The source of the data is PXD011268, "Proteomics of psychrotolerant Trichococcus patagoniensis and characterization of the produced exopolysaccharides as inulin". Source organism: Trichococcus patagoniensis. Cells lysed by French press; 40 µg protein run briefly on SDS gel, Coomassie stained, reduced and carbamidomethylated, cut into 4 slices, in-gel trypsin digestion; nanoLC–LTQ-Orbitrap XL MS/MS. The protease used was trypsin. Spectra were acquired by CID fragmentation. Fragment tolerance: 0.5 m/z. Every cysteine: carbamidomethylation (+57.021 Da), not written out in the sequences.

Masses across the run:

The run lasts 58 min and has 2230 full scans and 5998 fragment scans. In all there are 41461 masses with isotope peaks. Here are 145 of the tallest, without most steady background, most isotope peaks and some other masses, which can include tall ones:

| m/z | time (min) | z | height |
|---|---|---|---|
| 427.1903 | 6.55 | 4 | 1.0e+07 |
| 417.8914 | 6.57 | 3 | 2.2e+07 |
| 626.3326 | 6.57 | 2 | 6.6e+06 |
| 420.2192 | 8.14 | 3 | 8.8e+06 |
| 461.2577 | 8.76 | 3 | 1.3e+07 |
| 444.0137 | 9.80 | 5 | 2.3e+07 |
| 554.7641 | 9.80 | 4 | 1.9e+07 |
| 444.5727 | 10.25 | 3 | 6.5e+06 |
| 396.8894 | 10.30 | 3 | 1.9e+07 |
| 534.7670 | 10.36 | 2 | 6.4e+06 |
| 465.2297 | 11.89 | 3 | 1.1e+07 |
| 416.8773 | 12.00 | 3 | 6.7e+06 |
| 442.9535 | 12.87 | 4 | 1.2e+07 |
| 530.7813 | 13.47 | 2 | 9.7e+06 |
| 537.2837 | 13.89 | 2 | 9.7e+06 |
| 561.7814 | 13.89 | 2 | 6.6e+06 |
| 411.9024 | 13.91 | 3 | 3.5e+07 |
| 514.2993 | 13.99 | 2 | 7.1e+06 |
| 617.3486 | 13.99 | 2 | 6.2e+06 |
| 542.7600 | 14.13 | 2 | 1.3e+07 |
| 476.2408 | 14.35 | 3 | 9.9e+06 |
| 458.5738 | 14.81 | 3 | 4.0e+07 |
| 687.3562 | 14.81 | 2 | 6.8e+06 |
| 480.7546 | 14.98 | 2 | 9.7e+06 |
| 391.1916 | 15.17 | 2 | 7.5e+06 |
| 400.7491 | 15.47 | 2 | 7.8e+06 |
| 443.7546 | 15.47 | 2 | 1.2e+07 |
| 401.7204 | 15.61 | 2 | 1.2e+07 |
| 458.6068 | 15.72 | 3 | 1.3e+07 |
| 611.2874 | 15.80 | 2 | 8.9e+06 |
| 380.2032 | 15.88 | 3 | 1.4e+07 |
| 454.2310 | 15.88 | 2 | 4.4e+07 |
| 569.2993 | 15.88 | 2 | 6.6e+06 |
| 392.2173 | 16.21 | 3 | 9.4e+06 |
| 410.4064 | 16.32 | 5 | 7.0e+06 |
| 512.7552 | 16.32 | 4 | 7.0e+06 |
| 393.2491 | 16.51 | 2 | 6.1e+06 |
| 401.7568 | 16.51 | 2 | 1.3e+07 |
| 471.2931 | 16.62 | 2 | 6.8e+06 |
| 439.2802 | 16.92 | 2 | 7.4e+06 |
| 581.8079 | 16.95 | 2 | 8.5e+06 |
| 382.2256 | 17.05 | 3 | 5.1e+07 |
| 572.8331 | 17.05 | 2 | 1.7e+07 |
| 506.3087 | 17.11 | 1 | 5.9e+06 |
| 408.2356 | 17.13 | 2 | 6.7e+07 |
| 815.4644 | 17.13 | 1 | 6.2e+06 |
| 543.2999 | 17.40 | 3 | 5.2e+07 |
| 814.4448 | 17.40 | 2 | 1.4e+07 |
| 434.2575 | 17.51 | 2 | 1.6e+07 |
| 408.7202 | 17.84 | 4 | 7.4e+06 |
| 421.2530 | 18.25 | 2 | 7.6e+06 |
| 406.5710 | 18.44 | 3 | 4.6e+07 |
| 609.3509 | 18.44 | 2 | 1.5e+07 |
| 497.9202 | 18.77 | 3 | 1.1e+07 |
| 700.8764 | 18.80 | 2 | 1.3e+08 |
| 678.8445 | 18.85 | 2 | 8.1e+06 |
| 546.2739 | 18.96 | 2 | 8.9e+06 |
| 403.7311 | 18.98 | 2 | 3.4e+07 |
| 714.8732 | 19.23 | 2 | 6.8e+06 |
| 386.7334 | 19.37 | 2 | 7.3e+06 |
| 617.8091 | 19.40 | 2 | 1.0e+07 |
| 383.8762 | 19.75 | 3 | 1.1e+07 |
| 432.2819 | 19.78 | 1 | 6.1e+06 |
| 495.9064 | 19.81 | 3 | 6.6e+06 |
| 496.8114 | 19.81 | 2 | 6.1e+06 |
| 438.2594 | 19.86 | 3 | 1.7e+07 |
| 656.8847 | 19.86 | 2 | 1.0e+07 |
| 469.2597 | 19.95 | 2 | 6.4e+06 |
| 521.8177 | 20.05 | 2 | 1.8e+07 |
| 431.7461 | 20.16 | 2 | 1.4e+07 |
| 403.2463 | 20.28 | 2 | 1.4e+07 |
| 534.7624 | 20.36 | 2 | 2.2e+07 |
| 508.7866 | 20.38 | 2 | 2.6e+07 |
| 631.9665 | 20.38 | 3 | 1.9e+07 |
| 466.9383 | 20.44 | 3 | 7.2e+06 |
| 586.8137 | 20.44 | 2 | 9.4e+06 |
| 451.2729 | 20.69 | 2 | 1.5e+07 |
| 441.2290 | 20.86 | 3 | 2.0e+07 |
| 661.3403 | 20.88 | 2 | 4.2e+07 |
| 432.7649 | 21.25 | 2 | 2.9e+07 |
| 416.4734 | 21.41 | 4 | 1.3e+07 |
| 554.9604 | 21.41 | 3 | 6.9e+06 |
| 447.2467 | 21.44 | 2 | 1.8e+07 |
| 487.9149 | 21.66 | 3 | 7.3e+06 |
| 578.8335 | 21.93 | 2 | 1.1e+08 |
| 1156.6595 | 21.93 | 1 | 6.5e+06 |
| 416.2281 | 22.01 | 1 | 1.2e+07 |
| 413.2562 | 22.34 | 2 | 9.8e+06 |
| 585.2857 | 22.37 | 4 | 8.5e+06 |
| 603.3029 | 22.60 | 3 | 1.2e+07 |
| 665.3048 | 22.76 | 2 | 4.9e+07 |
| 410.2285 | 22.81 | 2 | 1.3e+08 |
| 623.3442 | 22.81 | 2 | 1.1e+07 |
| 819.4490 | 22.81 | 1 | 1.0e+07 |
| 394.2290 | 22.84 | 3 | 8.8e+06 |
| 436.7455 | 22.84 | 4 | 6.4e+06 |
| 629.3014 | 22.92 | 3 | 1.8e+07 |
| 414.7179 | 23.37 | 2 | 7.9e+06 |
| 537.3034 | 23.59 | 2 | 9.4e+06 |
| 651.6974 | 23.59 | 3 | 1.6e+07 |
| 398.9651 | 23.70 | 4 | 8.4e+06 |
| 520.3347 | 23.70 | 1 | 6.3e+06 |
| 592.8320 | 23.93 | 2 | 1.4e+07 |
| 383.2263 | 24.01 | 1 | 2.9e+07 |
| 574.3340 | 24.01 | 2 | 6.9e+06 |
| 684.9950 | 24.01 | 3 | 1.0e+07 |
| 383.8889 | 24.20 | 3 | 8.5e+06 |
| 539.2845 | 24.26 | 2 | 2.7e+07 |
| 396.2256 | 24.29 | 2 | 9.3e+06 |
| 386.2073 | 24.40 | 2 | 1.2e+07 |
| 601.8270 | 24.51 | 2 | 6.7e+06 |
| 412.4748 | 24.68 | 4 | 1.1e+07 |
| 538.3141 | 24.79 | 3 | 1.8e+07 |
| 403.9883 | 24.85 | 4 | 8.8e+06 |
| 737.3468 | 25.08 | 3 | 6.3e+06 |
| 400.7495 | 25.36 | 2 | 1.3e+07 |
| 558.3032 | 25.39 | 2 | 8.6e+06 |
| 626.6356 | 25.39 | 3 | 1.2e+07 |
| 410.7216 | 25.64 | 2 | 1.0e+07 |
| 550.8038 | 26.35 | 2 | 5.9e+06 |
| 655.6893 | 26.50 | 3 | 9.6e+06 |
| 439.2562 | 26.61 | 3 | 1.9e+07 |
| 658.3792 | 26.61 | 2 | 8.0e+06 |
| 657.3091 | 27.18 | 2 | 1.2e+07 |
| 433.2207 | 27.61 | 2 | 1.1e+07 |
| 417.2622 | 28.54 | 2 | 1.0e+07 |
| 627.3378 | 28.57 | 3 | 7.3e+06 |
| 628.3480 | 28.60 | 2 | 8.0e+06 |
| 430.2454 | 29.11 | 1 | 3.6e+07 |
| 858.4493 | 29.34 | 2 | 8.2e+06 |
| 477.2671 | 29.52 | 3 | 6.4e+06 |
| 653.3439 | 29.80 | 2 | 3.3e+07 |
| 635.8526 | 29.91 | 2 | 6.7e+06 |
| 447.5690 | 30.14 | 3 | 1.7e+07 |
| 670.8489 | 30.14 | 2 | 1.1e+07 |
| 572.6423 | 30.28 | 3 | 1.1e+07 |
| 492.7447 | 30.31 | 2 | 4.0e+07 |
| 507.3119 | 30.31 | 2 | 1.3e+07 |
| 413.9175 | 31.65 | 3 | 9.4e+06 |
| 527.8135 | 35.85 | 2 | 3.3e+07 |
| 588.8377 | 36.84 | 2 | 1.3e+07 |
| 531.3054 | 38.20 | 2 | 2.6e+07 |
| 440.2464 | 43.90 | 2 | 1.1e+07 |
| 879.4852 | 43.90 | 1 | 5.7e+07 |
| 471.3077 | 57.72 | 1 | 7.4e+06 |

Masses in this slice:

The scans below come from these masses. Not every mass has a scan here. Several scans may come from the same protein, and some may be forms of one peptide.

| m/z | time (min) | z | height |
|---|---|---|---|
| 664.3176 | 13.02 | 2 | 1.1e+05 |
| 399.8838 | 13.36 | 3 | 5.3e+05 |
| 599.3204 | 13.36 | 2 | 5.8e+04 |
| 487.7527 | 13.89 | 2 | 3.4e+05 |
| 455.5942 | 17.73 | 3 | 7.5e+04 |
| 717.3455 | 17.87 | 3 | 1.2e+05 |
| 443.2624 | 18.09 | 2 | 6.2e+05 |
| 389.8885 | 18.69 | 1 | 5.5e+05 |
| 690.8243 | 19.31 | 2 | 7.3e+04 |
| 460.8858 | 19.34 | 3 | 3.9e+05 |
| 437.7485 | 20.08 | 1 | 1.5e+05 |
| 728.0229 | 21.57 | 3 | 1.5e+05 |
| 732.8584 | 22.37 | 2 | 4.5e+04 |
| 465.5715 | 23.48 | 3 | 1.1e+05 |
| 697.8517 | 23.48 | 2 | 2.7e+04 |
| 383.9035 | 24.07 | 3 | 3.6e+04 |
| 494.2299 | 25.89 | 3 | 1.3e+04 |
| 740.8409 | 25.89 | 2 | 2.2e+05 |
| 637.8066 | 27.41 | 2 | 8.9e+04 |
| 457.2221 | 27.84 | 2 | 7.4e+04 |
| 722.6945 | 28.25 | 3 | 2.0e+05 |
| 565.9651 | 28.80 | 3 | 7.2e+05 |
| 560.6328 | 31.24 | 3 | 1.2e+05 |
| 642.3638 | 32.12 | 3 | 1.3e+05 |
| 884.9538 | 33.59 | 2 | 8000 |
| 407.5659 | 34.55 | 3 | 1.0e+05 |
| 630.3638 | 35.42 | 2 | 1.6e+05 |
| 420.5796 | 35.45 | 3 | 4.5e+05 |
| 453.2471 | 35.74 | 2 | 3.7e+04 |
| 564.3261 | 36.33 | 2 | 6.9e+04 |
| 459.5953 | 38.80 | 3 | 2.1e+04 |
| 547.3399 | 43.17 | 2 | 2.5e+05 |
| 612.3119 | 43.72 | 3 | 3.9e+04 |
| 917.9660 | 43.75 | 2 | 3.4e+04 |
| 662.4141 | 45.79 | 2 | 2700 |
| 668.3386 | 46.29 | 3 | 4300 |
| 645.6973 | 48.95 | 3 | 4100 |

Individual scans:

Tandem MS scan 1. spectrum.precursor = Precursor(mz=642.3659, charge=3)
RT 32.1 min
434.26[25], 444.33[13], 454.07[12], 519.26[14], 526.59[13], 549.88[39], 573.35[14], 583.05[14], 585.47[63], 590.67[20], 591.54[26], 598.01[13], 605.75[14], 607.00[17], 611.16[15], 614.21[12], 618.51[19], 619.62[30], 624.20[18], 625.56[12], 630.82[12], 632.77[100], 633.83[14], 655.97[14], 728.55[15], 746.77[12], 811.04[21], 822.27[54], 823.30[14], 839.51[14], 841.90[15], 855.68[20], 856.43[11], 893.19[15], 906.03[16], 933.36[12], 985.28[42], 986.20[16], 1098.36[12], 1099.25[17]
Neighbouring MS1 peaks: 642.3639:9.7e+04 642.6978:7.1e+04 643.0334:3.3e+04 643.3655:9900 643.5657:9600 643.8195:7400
Interpretation: IEKVPIVNVDNISVTER [99%]
Identified fragments: {"728.55": "y13^2", "841.90": "y15^2", "933.36": "y8"}

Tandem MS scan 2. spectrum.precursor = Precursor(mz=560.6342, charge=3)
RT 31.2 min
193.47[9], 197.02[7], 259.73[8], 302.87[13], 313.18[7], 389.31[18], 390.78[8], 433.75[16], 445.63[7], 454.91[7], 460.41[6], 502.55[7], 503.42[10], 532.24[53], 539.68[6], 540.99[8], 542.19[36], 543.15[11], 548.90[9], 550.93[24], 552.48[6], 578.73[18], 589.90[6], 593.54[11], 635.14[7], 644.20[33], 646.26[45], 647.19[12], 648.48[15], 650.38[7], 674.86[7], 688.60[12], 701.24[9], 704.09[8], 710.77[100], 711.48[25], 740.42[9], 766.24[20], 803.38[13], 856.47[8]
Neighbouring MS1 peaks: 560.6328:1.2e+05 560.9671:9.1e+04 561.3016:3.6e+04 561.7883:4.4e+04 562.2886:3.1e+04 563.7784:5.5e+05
Interpretation: MQEIDYKGVNTILR [90%]
Identified fragments: {"389.31": "b3", "454.91": "b7^2", "532.24": "y9^2", "646.26": "y11^2", "710.77": "y12^2"}

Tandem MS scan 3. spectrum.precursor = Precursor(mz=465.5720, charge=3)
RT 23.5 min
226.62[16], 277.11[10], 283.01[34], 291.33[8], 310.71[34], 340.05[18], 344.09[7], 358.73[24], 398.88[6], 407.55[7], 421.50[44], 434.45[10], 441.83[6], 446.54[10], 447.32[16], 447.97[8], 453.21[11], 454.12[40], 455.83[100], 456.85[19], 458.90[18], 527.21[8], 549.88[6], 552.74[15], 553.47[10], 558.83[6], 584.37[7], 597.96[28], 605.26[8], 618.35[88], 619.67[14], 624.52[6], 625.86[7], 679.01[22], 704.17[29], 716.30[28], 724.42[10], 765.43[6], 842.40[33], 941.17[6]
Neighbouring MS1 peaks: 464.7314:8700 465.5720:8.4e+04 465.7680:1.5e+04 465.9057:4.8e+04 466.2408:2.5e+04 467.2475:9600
Interpretation: THPTLEYVYSGK [99%]
Identified fragments: {"277.11": "y5^2", "291.33": "y3", "340.05": "b6^2", "358.73": "y6^2", "421.50": "b7^2", "454.12": "y4", "552.74": "b9^2", "716.30": "y6", "842.40": "b7"}

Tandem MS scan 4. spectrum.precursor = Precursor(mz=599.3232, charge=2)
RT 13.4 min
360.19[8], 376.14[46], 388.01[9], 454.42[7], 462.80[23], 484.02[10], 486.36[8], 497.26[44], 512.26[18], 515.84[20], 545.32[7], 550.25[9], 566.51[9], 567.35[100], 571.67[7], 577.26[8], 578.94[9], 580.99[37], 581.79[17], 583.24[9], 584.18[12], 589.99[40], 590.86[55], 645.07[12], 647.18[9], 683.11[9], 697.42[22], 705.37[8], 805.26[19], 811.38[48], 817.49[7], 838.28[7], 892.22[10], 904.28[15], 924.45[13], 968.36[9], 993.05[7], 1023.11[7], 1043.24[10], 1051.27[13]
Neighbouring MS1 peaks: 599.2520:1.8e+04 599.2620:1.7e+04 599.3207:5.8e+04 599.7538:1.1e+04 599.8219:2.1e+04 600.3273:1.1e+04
Interpretation: SSVINTVHNAR [99%]
Identified fragments: {"360.19": "y3", "462.80": "y8^2", "497.26": "y4", "512.26": "y9^2 or b10^2", "584.18": "b6-18", "589.99": "p-18^2", "697.42": "y6", "811.38": "y7", "838.28": "b8", "924.45": "y8"}

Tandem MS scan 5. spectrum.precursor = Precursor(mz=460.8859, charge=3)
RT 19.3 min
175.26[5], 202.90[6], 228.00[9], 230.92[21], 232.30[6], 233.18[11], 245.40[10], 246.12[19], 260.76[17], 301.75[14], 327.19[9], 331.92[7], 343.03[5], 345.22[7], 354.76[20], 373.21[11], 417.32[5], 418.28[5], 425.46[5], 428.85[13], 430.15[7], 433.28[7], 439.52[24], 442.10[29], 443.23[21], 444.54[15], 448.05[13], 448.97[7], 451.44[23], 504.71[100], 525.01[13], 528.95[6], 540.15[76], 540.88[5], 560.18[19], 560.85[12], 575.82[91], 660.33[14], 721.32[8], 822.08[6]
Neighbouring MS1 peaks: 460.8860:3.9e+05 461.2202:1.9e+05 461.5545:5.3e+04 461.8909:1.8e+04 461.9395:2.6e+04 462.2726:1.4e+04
Interpretation: DDAAGEAYDKIGR [99%]
Identified fragments: {"175.26": "y1", "202.90": "a2", "230.92": "b2", "327.19": "y3-18", "345.22": "y3", "373.21": "b4", "430.15": "b5", "504.71": "y9^2", "540.15": "y10^2", "575.82": "y11^2"}

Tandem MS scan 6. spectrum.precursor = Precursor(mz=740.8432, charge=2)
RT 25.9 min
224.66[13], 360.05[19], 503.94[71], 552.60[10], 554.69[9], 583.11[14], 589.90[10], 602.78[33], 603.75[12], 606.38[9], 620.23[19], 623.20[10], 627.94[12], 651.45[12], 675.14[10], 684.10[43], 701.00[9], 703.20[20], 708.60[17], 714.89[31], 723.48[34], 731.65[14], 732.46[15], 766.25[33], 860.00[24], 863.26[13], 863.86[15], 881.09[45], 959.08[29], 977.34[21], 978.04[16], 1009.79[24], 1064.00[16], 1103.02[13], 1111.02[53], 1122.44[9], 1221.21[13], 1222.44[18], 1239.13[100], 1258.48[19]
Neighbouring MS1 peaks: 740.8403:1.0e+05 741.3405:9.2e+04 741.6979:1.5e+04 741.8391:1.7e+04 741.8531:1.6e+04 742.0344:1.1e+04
Interpretation: IQQTEDYVSGHFG [99%]
Identified fragments: {"360.05": "y3", "503.94": "y5", "583.11": "b5-17", "620.23": "y11^2", "675.14": "y12-18^2", "684.10": "y12^2", "703.20": "b12^2", "714.89": "b6", "731.65": "p-18^2", "766.25": "y7", "860.00": "b7-18", "881.09": "y8", "959.08": "b8-18", "977.34": "b8", "1064.00": "b9", "1111.02": "y10", "1221.21": "y11-18", "1239.13": "y11", "1258.48": "b11"}

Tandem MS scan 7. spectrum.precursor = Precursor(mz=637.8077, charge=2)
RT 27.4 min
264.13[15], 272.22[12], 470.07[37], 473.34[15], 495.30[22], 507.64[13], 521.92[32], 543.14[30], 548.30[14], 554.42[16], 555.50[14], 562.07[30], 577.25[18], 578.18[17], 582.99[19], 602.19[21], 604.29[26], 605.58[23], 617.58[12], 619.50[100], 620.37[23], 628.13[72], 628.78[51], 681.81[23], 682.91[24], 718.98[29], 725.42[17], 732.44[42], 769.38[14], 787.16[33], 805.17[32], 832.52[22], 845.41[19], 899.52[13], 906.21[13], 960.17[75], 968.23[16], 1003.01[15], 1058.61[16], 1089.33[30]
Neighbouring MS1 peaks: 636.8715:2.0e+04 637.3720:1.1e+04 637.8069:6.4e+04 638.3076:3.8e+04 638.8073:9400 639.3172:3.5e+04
Interpretation: NAEDIDFPTPR [99%]
Identified fragments: {"272.22": "y2", "470.07": "y4", "543.14": "b5", "628.78": "p-18^2", "732.44": "y6", "787.16": "b7-18", "805.17": "b7", "845.41": "y7", "960.17": "y8", "1089.33": "y9"}

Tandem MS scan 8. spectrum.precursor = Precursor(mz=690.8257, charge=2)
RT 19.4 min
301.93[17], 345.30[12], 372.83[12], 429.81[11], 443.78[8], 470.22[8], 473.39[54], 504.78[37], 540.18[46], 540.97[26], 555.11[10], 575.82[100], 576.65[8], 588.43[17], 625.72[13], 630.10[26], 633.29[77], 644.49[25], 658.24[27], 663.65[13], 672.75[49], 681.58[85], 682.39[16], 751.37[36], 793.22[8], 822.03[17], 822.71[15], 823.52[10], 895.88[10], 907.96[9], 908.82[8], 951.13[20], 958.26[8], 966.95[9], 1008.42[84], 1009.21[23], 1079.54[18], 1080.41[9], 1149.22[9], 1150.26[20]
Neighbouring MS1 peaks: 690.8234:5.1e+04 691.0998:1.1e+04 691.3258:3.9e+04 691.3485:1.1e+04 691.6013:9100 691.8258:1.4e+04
The same neutral mass as scan 5, at another charge and at about the same time. Shared peaks include that scan's b4, y3, y9^2, y10^2 and y11^2.
Interpretation: DDAAGEAYDKIGR [99%]
Identified fragments: {"301.93": "b3", "345.30": "y3", "372.83": "b4", "473.39": "y4", "504.78": "y9^2", "540.18": "y10^2", "575.82": "y11^2", "588.43": "y5", "630.10": "b7", "633.29": "y12^2", "681.58": "p-18^2", "751.37": "y6", "793.22": "b8", "1008.42": "y9", "1079.54": "y10", "1080.41": "y10 isotope", "1149.22": "b11"}

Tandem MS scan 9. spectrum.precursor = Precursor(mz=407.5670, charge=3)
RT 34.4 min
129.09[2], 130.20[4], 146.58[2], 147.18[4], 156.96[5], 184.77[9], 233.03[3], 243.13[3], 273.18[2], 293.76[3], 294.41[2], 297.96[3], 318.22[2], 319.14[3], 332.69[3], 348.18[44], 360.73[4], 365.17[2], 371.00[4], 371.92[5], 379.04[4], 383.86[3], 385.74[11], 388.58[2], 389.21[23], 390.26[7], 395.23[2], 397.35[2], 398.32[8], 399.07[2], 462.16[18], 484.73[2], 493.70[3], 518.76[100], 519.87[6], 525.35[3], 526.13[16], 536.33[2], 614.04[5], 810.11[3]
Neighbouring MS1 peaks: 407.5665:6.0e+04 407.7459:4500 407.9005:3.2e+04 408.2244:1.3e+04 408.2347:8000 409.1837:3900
Interpretation: ALLIDPHWGAK [99%]
Identified fragments: {"156.96": "a2", "184.77": "b2", "297.96": "b3", "348.18": "y6^2", "462.16": "y8^2", "518.76": "y9^2", "526.13": "b5", "810.11": "y7"}

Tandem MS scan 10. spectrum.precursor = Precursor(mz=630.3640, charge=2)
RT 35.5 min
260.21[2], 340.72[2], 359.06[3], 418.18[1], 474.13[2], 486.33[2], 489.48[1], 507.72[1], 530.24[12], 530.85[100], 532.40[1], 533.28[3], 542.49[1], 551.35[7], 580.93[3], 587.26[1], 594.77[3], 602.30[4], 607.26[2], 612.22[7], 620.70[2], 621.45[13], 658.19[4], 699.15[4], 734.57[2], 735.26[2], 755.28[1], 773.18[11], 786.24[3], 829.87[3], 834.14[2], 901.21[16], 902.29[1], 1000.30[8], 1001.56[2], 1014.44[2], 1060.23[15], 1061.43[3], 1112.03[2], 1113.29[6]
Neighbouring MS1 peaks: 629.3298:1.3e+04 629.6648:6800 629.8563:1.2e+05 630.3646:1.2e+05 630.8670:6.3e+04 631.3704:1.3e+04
Interpretation: ASSLKDALDVLK [99%]
Identified fragments: {"474.13": "y4", "551.35": "y10^2", "594.77": "y11^2", "602.30": "b6", "621.45": "p-18^2", "658.19": "y6", "773.18": "y7", "786.24": "b8", "901.21": "b9", "902.29": "b9 isotope", "1000.30": "b10", "1113.29": "b11"}

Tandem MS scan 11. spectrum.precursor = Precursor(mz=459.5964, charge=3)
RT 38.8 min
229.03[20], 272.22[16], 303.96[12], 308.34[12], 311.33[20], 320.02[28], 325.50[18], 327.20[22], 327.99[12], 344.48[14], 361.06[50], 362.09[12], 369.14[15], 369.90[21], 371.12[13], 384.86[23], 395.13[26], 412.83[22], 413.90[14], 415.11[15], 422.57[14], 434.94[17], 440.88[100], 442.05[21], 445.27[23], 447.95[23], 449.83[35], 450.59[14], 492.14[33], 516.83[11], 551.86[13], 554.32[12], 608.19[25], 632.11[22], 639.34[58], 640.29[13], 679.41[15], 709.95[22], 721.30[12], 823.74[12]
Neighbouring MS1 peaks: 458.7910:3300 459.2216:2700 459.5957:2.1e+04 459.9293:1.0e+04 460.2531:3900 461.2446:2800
Interpretation: NGRPELAFFVVK [90%]
Identified fragments: {"229.03": "y2-17", "327.20": "y3-18", "361.06": "b7-18^2 or b7-17^2", "369.90": "b7^2", "492.14": "y4", "554.32": "b5", "632.11": "y11^2", "639.34": "y5", "640.29": "y5 isotope"}

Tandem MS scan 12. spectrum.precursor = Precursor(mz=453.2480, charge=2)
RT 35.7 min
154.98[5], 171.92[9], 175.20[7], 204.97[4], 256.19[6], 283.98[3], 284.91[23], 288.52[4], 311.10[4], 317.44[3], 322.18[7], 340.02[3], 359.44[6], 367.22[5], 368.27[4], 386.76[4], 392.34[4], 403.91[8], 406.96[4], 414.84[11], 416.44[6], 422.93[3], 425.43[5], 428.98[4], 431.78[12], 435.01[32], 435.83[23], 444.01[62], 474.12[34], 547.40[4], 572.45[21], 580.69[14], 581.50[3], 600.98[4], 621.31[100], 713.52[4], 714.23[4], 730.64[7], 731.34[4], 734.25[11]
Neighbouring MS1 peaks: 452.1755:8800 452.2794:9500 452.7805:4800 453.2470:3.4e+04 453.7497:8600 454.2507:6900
Interpretation: GNIFDAIR [99%]
Identified fragments: {"154.98": "b2-17", "171.92": "b2", "284.91": "b3", "311.10": "y5^2", "444.01": "p-18^2", "474.12": "y4", "621.31": "y5", "714.23": "b7-17", "731.34": "b7", "734.25": "y6"}

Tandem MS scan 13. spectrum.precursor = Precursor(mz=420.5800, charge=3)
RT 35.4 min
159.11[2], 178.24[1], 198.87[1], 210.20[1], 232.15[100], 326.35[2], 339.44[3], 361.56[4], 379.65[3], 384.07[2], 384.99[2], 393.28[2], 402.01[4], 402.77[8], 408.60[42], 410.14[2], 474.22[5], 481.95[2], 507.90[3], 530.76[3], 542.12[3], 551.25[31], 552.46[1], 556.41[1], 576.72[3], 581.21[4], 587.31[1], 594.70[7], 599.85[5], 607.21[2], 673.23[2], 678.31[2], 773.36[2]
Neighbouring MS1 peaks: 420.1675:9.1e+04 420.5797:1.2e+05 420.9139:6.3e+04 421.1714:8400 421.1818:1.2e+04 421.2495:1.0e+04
Same neutral mass as scan 10, at another charge and at about the same time. The peaks in common include that scan's y4, y7, y10^2 and y11^2.
Interpretation: ASSLKDALDVLK [99%]
Identified fragments: {"159.11": "b2", "474.22": "y4", "507.90": "y9^2", "551.25": "y10^2", "594.70": "y11^2", "673.23": "b7", "773.36": "y7"}

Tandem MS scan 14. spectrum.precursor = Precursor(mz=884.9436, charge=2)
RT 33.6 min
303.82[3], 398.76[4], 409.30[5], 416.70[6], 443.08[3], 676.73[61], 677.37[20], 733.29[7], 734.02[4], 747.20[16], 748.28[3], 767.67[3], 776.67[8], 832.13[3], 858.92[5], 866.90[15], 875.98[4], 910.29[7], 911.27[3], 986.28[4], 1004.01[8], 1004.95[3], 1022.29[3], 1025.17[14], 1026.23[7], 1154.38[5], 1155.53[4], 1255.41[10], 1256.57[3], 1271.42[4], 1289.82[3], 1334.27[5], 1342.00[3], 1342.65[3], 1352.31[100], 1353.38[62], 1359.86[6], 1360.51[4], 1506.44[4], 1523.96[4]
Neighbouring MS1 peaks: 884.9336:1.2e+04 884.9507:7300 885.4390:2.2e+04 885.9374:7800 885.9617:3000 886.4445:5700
Interpretation: ESSLPTEDYPVAAYVK [99%]
Identified fragments: {"303.82": "b3", "409.30": "y3", "676.73": "y12^2", "733.29": "y13^2", "747.20": "y7", "748.28": "y7 isotope", "776.67": "y14^2", "875.98": "p-18^2", "910.29": "y8", "911.27": "y8 isotope", "1022.29": "b9", "1025.17": "y9", "1026.23": "y9 isotope", "1154.38": "y10", "1155.53": "y10 isotope", "1255.41": "y11", "1256.57": "y11 isotope", "1271.42": "b12-18", "1352.31": "y12", "1353.38": "y12 isotope", "1360.51": "b13"}

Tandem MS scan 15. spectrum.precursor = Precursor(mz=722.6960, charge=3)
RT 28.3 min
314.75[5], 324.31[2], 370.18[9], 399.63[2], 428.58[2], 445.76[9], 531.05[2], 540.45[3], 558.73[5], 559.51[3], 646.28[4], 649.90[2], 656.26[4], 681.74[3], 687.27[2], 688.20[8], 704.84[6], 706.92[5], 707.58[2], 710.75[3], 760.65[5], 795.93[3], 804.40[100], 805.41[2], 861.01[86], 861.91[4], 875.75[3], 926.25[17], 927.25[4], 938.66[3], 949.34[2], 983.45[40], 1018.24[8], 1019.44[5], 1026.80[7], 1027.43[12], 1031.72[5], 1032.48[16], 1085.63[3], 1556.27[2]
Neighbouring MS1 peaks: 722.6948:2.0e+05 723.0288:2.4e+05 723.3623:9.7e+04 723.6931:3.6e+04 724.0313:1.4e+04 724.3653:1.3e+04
Interpretation: LSNMISETTNEVDTQKLDK [90%]
Identified fragments: {"314.75": "b3", "445.76": "b4", "760.65": "y13^2", "804.40": "y14^2", "861.01": "y15^2", "926.25": "y16^2", "983.45": "y17^2", "1027.43": "y18^2"}

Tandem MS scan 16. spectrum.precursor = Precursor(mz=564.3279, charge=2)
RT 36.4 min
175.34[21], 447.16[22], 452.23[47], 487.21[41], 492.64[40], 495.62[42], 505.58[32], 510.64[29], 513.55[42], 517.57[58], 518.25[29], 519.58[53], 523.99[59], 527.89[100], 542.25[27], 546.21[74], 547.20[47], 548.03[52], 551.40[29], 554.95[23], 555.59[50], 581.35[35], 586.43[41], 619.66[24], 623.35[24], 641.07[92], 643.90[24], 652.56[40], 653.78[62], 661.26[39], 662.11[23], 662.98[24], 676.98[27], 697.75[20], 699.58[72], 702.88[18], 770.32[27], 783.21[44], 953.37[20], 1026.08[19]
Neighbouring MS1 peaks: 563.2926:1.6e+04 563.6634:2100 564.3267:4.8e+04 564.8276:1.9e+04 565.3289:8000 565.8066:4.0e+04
Interpretation: EADILVAAIGR [99%]
Identified fragments: {"175.34": "y1", "487.21": "y5", "542.25": "b5", "555.59": "p-18^2", "586.43": "y6", "623.35": "b6-18", "699.58": "y7", "783.21": "b8", "953.37": "b10"}

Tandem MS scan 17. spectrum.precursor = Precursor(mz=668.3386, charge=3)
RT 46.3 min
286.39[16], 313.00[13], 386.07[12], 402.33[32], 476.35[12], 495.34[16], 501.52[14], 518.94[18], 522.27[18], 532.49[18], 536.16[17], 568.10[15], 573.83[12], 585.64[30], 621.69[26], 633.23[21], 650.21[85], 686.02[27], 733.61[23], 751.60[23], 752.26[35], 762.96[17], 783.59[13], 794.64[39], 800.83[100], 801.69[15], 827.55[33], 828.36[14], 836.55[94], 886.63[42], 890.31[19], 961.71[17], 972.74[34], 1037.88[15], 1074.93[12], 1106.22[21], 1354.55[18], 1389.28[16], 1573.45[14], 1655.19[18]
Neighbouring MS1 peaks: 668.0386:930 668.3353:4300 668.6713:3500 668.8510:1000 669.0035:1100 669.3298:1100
Interpretation: TSTDAEEVLENAELVAVGR [90%]
Identified fragments: {"402.33": "y4", "476.35": "b5", "501.52": "y5", "585.64": "y11^2", "621.69": "b12-18^2", "752.26": "b14^2", "836.55": "b16^2", "886.63": "b17^2"}

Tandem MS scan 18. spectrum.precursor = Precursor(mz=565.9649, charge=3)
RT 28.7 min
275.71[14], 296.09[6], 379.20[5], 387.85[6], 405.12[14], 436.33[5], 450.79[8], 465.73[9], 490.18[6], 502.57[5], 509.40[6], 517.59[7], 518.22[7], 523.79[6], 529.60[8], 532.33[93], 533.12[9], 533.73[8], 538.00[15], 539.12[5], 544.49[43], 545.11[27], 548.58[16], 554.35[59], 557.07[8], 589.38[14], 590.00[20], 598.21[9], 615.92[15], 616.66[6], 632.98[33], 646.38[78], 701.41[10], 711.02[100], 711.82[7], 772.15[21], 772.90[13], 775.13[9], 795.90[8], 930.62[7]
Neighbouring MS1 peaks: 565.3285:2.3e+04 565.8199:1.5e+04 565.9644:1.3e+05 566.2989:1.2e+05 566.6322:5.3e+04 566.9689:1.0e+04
Against scan 2, this peptide measures about 15.99 Da heavier. Shared peaks include scan 2's y9^2, y11^2 and y12^2. Moved by the same mass: that scan's b3 to 405.12.
Interpretation: M(ox)QEIDYKGVNTILR [99%]
Identified fragments: {"275.71": "b2", "405.12": "b3", "450.79": "y8^2", "532.33": "y9^2", "590.00": "y10^2", "598.21": "y5-18 or b10^2", "615.92": "b5-17 or y5", "632.98": "b5", "646.38": "y11^2", "711.02": "y12^2", "772.15": "y7", "775.13": "y13^2", "795.90": "b6"}

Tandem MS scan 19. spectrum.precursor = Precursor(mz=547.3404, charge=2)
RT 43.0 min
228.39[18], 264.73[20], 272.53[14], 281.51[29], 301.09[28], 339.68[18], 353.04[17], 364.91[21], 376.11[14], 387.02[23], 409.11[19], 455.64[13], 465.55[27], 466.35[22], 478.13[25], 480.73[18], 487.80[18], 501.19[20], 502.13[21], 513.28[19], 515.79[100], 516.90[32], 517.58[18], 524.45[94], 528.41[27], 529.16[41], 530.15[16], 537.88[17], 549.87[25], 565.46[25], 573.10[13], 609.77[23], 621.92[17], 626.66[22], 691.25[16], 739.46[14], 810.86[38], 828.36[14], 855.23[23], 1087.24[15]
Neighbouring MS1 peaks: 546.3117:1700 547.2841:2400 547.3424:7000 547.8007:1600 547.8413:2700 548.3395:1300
Interpretation: not identified

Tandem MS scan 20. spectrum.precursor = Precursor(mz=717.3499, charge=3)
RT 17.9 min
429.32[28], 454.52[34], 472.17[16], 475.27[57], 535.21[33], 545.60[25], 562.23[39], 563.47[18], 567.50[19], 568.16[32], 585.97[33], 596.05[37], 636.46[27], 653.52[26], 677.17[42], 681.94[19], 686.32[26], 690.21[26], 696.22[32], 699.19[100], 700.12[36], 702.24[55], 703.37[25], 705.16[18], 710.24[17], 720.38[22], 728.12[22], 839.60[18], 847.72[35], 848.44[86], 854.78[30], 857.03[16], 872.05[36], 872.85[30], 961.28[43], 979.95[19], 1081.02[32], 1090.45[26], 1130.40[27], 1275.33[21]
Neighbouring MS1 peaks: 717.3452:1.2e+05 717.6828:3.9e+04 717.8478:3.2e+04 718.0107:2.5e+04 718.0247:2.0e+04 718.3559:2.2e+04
Interpretation: EIYM(ox)AAKNSGPDPSSNPSLR [90%]
Identified fragments: {"429.32": "y8^2", "472.17": "y4", "535.21": "y10^2 or b4-18", "696.22": "b13^2", "728.12": "y14^2"}

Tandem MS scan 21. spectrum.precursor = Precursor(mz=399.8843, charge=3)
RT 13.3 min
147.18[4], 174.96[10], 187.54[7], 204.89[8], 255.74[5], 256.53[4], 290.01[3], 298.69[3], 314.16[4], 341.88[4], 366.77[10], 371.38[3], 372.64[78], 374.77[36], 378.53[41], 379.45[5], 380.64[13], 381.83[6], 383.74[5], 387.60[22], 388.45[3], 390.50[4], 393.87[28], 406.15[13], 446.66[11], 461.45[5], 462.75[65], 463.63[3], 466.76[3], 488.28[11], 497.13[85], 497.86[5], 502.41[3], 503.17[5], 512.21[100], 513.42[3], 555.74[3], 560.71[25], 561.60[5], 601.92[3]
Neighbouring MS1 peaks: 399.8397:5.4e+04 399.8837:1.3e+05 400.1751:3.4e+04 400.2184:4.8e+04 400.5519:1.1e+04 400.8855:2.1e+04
Interpretation: SSVINTVHNAR [99%]
Identified fragments: {"174.96": "y1 or b2", "298.69": "y5^2", "393.87": "p-18^3", "406.15": "y7^2", "462.75": "y8^2", "497.13": "y4", "512.21": "y9^2 or b10^2", "555.74": "y10^2"}

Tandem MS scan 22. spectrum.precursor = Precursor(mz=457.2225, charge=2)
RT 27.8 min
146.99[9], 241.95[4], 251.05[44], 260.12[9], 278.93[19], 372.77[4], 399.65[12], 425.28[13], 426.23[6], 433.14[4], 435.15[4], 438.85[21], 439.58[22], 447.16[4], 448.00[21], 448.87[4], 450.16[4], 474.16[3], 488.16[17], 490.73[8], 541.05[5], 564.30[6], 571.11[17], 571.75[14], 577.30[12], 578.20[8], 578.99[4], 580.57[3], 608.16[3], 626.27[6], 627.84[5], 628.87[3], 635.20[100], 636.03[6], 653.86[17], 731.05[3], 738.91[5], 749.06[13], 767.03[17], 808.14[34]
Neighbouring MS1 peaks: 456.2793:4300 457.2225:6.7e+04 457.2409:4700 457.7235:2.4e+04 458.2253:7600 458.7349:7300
Interpretation: DYM(ox)DLLK [99%]
Identified fragments: {"146.99": "y1", "251.05": "a2", "260.12": "y2", "278.93": "b2", "399.65": "y6^2", "448.00": "p-18^2", "488.16": "y4", "541.05": "b4", "635.20": "y5"}

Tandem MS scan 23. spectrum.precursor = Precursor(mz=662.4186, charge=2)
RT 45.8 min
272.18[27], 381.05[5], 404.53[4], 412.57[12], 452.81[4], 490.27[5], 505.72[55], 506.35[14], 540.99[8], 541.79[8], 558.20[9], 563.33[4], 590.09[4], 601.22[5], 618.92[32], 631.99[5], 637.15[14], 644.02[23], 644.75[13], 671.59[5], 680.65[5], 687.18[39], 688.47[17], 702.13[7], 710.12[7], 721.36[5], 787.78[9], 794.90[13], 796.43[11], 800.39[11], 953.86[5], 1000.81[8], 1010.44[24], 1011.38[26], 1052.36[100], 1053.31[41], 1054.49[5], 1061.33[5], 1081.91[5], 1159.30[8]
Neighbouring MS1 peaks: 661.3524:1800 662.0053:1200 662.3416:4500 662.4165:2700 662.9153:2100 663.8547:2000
Interpretation: ELAPLIGSVAILK [90%]
Identified fragments: {"505.72": "y10^2", "540.99": "y11^2", "637.15": "b6", "687.18": "y7", "800.39": "y8", "1010.44": "y10"}

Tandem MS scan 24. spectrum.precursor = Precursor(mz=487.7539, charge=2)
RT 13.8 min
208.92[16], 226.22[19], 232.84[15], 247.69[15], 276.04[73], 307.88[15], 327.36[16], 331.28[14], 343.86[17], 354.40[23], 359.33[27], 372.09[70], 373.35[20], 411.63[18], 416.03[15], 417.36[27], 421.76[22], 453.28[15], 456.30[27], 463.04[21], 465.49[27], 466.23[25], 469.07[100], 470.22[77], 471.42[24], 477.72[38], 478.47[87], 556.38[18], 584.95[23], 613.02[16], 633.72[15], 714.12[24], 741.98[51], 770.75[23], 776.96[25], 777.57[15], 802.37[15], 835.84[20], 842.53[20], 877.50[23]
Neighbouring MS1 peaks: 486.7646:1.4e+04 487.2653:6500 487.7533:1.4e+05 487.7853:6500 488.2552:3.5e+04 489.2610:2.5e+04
Interpretation: MTELQPAGK [95%]
Identified fragments: {"372.09": "y4", "478.47": "p-18^2"}

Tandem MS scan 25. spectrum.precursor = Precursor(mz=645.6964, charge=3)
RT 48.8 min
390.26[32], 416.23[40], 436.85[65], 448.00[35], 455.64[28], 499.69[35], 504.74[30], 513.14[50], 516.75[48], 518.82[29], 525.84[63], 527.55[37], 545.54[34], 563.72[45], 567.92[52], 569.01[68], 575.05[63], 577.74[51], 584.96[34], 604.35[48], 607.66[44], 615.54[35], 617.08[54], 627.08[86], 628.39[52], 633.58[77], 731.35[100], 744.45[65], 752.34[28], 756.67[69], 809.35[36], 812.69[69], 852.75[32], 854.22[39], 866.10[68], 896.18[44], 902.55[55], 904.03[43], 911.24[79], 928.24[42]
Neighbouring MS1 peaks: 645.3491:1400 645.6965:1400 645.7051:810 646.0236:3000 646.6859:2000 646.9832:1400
Interpretation: unknown

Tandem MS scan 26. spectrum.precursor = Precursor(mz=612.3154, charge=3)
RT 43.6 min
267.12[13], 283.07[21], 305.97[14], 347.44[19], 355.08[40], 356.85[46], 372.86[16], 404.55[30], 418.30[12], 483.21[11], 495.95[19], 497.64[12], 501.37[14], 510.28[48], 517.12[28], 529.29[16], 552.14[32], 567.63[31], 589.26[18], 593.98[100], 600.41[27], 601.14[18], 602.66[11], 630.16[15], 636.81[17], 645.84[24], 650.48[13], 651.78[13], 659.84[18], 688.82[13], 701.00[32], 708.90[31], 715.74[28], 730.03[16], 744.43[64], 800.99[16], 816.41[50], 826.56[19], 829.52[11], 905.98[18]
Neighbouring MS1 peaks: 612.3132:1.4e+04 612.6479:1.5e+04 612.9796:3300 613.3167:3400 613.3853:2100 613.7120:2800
Interpretation: GTM(ox)VSNADNLDAIVASLK [99%]
Identified fragments: {"305.97": "b3", "418.30": "y4", "510.28": "b10^2", "517.12": "y5", "567.63": "b11^2", "593.98": "b12-18^2", "630.16": "y6", "659.84": "b13^2", "701.00": "y7", "708.90": "b14^2", "715.74": "y14^2", "744.43": "b15^2", "816.41": "y8"}

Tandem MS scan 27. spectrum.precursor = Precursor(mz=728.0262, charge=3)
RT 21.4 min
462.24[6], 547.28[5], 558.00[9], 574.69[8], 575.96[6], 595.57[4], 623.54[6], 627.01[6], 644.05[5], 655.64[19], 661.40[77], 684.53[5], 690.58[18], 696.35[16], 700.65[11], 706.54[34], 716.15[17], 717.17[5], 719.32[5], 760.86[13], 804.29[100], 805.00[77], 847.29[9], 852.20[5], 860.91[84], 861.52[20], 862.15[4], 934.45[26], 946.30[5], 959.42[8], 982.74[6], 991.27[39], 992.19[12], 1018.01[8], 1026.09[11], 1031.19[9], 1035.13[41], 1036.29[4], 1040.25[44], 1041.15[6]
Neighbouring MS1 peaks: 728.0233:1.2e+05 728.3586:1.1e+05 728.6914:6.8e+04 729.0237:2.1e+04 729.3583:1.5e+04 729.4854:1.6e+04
Against scan 15, this peptide measures about 15.99 Da heavier. Recurring here: scan 15's y13^2, y14^2 and y15^2. Shifted by that mass, divided by the ion's charge: that scan's b4 to 462.24, y16^2 to 934.45, y17^2 to 991.27, y18^2 to 1035.13.
Interpretation: LSNM(ox)ISETTNEVDTQKLDK [99%]
Identified fragments: {"462.24": "b4", "547.28": "a5", "574.69": "y15^3", "595.57": "y10^2", "623.54": "y16^3", "661.40": "y17^3", "690.58": "y18^3", "696.35": "y12^2", "760.86": "y13^2", "804.29": "y14^2", "847.29": "y7", "860.91": "y15^2", "934.45": "y16^2", "991.27": "y17^2", "1026.09": "y18-18^2", "1035.13": "y18^2"}

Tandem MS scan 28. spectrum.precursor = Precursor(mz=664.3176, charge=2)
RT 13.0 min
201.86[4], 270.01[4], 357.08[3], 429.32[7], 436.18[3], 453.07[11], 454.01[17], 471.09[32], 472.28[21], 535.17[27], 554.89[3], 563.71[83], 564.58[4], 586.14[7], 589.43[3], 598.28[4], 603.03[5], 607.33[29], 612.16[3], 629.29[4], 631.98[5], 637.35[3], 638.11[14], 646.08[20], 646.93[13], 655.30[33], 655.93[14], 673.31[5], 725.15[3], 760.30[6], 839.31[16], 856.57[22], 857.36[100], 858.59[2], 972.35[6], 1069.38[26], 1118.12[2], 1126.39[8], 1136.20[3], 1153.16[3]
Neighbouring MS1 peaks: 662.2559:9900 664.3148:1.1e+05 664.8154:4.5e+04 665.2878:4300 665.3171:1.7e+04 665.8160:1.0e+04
Interpretation: NSGPDPSSNPSLR [99%]
Identified fragments: {"201.86": "b2", "270.01": "y2-18", "357.08": "y3-18", "429.32": "y8^2", "453.07": "b5-18", "454.01": "b5-17", "471.09": "b5", "535.17": "y10^2", "563.71": "y11^2", "586.14": "y5", "598.28": "y12-18^2", "607.33": "y12^2", "637.35": "b7-18", "638.11": "b7-17", "655.30": "p-18^2", "673.31": "y6", "725.15": "b8-17", "760.30": "y7", "839.31": "b9-17 or y8-18", "857.36": "y8", "972.35": "y9", "1069.38": "y10", "1126.39": "y11"}

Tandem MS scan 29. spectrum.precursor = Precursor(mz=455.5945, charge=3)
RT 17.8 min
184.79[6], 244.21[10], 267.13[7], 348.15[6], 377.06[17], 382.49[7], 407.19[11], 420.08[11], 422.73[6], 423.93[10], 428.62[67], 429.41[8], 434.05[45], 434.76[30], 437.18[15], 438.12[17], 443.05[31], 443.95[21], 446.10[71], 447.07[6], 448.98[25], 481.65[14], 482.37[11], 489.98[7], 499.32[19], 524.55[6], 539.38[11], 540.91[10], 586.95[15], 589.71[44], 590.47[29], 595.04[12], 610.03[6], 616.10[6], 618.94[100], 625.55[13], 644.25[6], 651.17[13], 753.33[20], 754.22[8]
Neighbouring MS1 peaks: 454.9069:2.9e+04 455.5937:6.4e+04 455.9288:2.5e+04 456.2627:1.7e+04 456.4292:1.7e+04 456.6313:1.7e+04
Interpretation: KGLSLISM(ox)M(ox)KPK [99%]
Identified fragments: {"244.21": "y2", "377.06": "y6^2", "407.19": "b11^3 or y11-18^3", "423.93": "b8^2", "434.05": "y7^2", "482.37": "b5-17", "499.32": "b5", "618.94": "y11^2", "753.33": "y6", "754.22": "y6 isotope"}

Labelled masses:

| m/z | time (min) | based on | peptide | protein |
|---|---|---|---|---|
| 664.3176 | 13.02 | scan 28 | NSGPDPSSNPSLR | Probable transcriptional regulatory protein C8U37_109109 (A0A2T5IKK8) |
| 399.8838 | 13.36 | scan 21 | SSVINTVHNAR | tsaD |
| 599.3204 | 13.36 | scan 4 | SSVINTVHNAR | tsaD |
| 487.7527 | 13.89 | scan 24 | MTELQPAGK | fmt |
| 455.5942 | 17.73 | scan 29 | KGLSLISM(ox)M(ox)KPK | Tyrosine-protein kinase CpsD (A0A2T5IQE0) |
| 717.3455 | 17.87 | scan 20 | EIYM(ox)AAKNSGPDPSSNPSLR | Probable transcriptional regulatory protein C8U37_109109 (A0A2T5IKK8) |
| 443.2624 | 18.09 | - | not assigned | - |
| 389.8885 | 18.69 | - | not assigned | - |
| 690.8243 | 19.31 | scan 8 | DDAAGEAYDKIGR | tsaD |
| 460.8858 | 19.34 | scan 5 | DDAAGEAYDKIGR | tsaD |
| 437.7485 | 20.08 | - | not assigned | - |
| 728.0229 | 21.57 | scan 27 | LSNM(ox)ISETTNEVDTQKLDK | V/A-type H+-transporting ATPase subunit C (A0A2T5IRG5) |
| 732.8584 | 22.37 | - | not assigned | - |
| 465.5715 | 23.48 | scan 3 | THPTLEYVYSGK | Glycosyl transferase family 1 (A0A2T5IQ76) |
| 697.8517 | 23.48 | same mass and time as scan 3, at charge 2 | THPTLEYVYSGK | Glycosyl transferase family 1 (A0A2T5IQ76) |
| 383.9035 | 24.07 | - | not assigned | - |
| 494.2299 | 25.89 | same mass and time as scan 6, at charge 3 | IQQTEDYVSGHFG | Phosphate ABC transporter ATP-binding protein (PhoT family) (A0A2T5IMF4) |
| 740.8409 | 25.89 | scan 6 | IQQTEDYVSGHFG | Phosphate ABC transporter ATP-binding protein (PhoT family) (A0A2T5IMF4) |
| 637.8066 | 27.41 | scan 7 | NAEDIDFPTPR | Glycosyl transferase family 1 (A0A2T5IQ76) |
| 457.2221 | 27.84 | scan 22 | DYM(ox)DLLK | Glycosyl transferase family 1 (A0A2T5IQ76) |
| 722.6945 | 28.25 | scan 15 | LSNMISETTNEVDTQKLDK | V/A-type H+-transporting ATPase subunit C (A0A2T5IRG5) |
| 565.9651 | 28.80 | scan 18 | M(ox)QEIDYKGVNTILR | V/A-type H+-transporting ATPase subunit C (A0A2T5IRG5) |
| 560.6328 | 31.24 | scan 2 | MQEIDYKGVNTILR | V/A-type H+-transporting ATPase subunit C (A0A2T5IRG5) |
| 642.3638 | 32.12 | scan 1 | IEKVPIVNVDNISVTER | Glycosyl transferase family 1 (A0A2T5IQ76) |
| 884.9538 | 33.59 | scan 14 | ESSLPTEDYPVAAYVK | Glycine/D-amino acid oxidase-like deaminating enzyme (A0A2T5IFT7) |
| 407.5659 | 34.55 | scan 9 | ALLIDPHWGAK | 2,4-dienoyl-CoA reductase-like NADH-dependent reductase (Old Yellow Enzyme family) (A0A2T5IM90) |
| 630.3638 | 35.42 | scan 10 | ASSLKDALDVLK | V/A-type H+-transporting ATPase subunit C (A0A2T5IRG5) |
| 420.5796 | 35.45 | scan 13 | ASSLKDALDVLK | V/A-type H+-transporting ATPase subunit C (A0A2T5IRG5) |
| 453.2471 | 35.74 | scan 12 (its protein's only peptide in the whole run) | GNIFDAIR | Putative gluconeogenesis factor (A0A2T5IME3) (rests on one peptide) |
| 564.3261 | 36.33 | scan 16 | EADILVAAIGR | folD |
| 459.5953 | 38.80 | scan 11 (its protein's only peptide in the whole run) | NGRPELAFFVVK | AAA15 family ATPase/GTPase (A0A2T5IQF1) (rests on one peptide) |
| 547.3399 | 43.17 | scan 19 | not assigned | - |
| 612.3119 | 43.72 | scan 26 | GTM(ox)VSNADNLDAIVASLK | carA |
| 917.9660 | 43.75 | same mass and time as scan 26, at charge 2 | GTM(ox)VSNADNLDAIVASLK | carA |
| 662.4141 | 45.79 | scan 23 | ELAPLIGSVAILK | Glycine/D-amino acid oxidase-like deaminating enzyme (A0A2T5IFT7) |
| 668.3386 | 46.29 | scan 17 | TSTDAEEVLENAELVAVGR | 2,4-dienoyl-CoA reductase-like NADH-dependent reductase (Old Yellow Enzyme family) (A0A2T5IM90) |
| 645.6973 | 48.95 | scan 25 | not assigned | - |

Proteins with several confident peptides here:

- Scans 1, 3, 7 and 22: 4 peptides of Glycosyl transferase family 1 (C8U37_10243, A0A2T5IQ76). These scans cover residues 32-48, 183-194, 219-225 and 243-253 of its 336 residues.
- Scans 2, 10, 13, 15, 18 and 27: 3 peptides of V/A-type H+-transporting ATPase subunit C (C8U37_101252, A0A2T5IRG5). These scans cover residues 1-14, 32-43 and 254-272 of its 335 residues.
- Scans 4, 5, 8 and 21: 2 peptides of tRNA N6-adenosine threonylcarbamoyltransferase (tsaD, A0A2T5I981). These scans cover residues 163-175 and 219-229 of its 340 residues.
- Scans 9 and 17: 2 peptides of 2,4-dienoyl-CoA reductase-like NADH-dependent reductase (Old Yellow Enzyme family) (C8U37_10659, A0A2T5IM90). These scans cover residues 298-327 of its 368 residues.
- Scans 14 and 23: 2 peptides of Glycine/D-amino acid oxidase-like deaminating enzyme (C8U37_1164, A0A2T5IFT7). These scans cover residues 113-125 and 356-371 of its 375 residues.
- Scans 20 and 28: 2 peptides of Probable transcriptional regulatory protein C8U37_109109 (C8U37_109109, A0A2T5IKK8). These scans cover residues 31-50 of its 245 residues.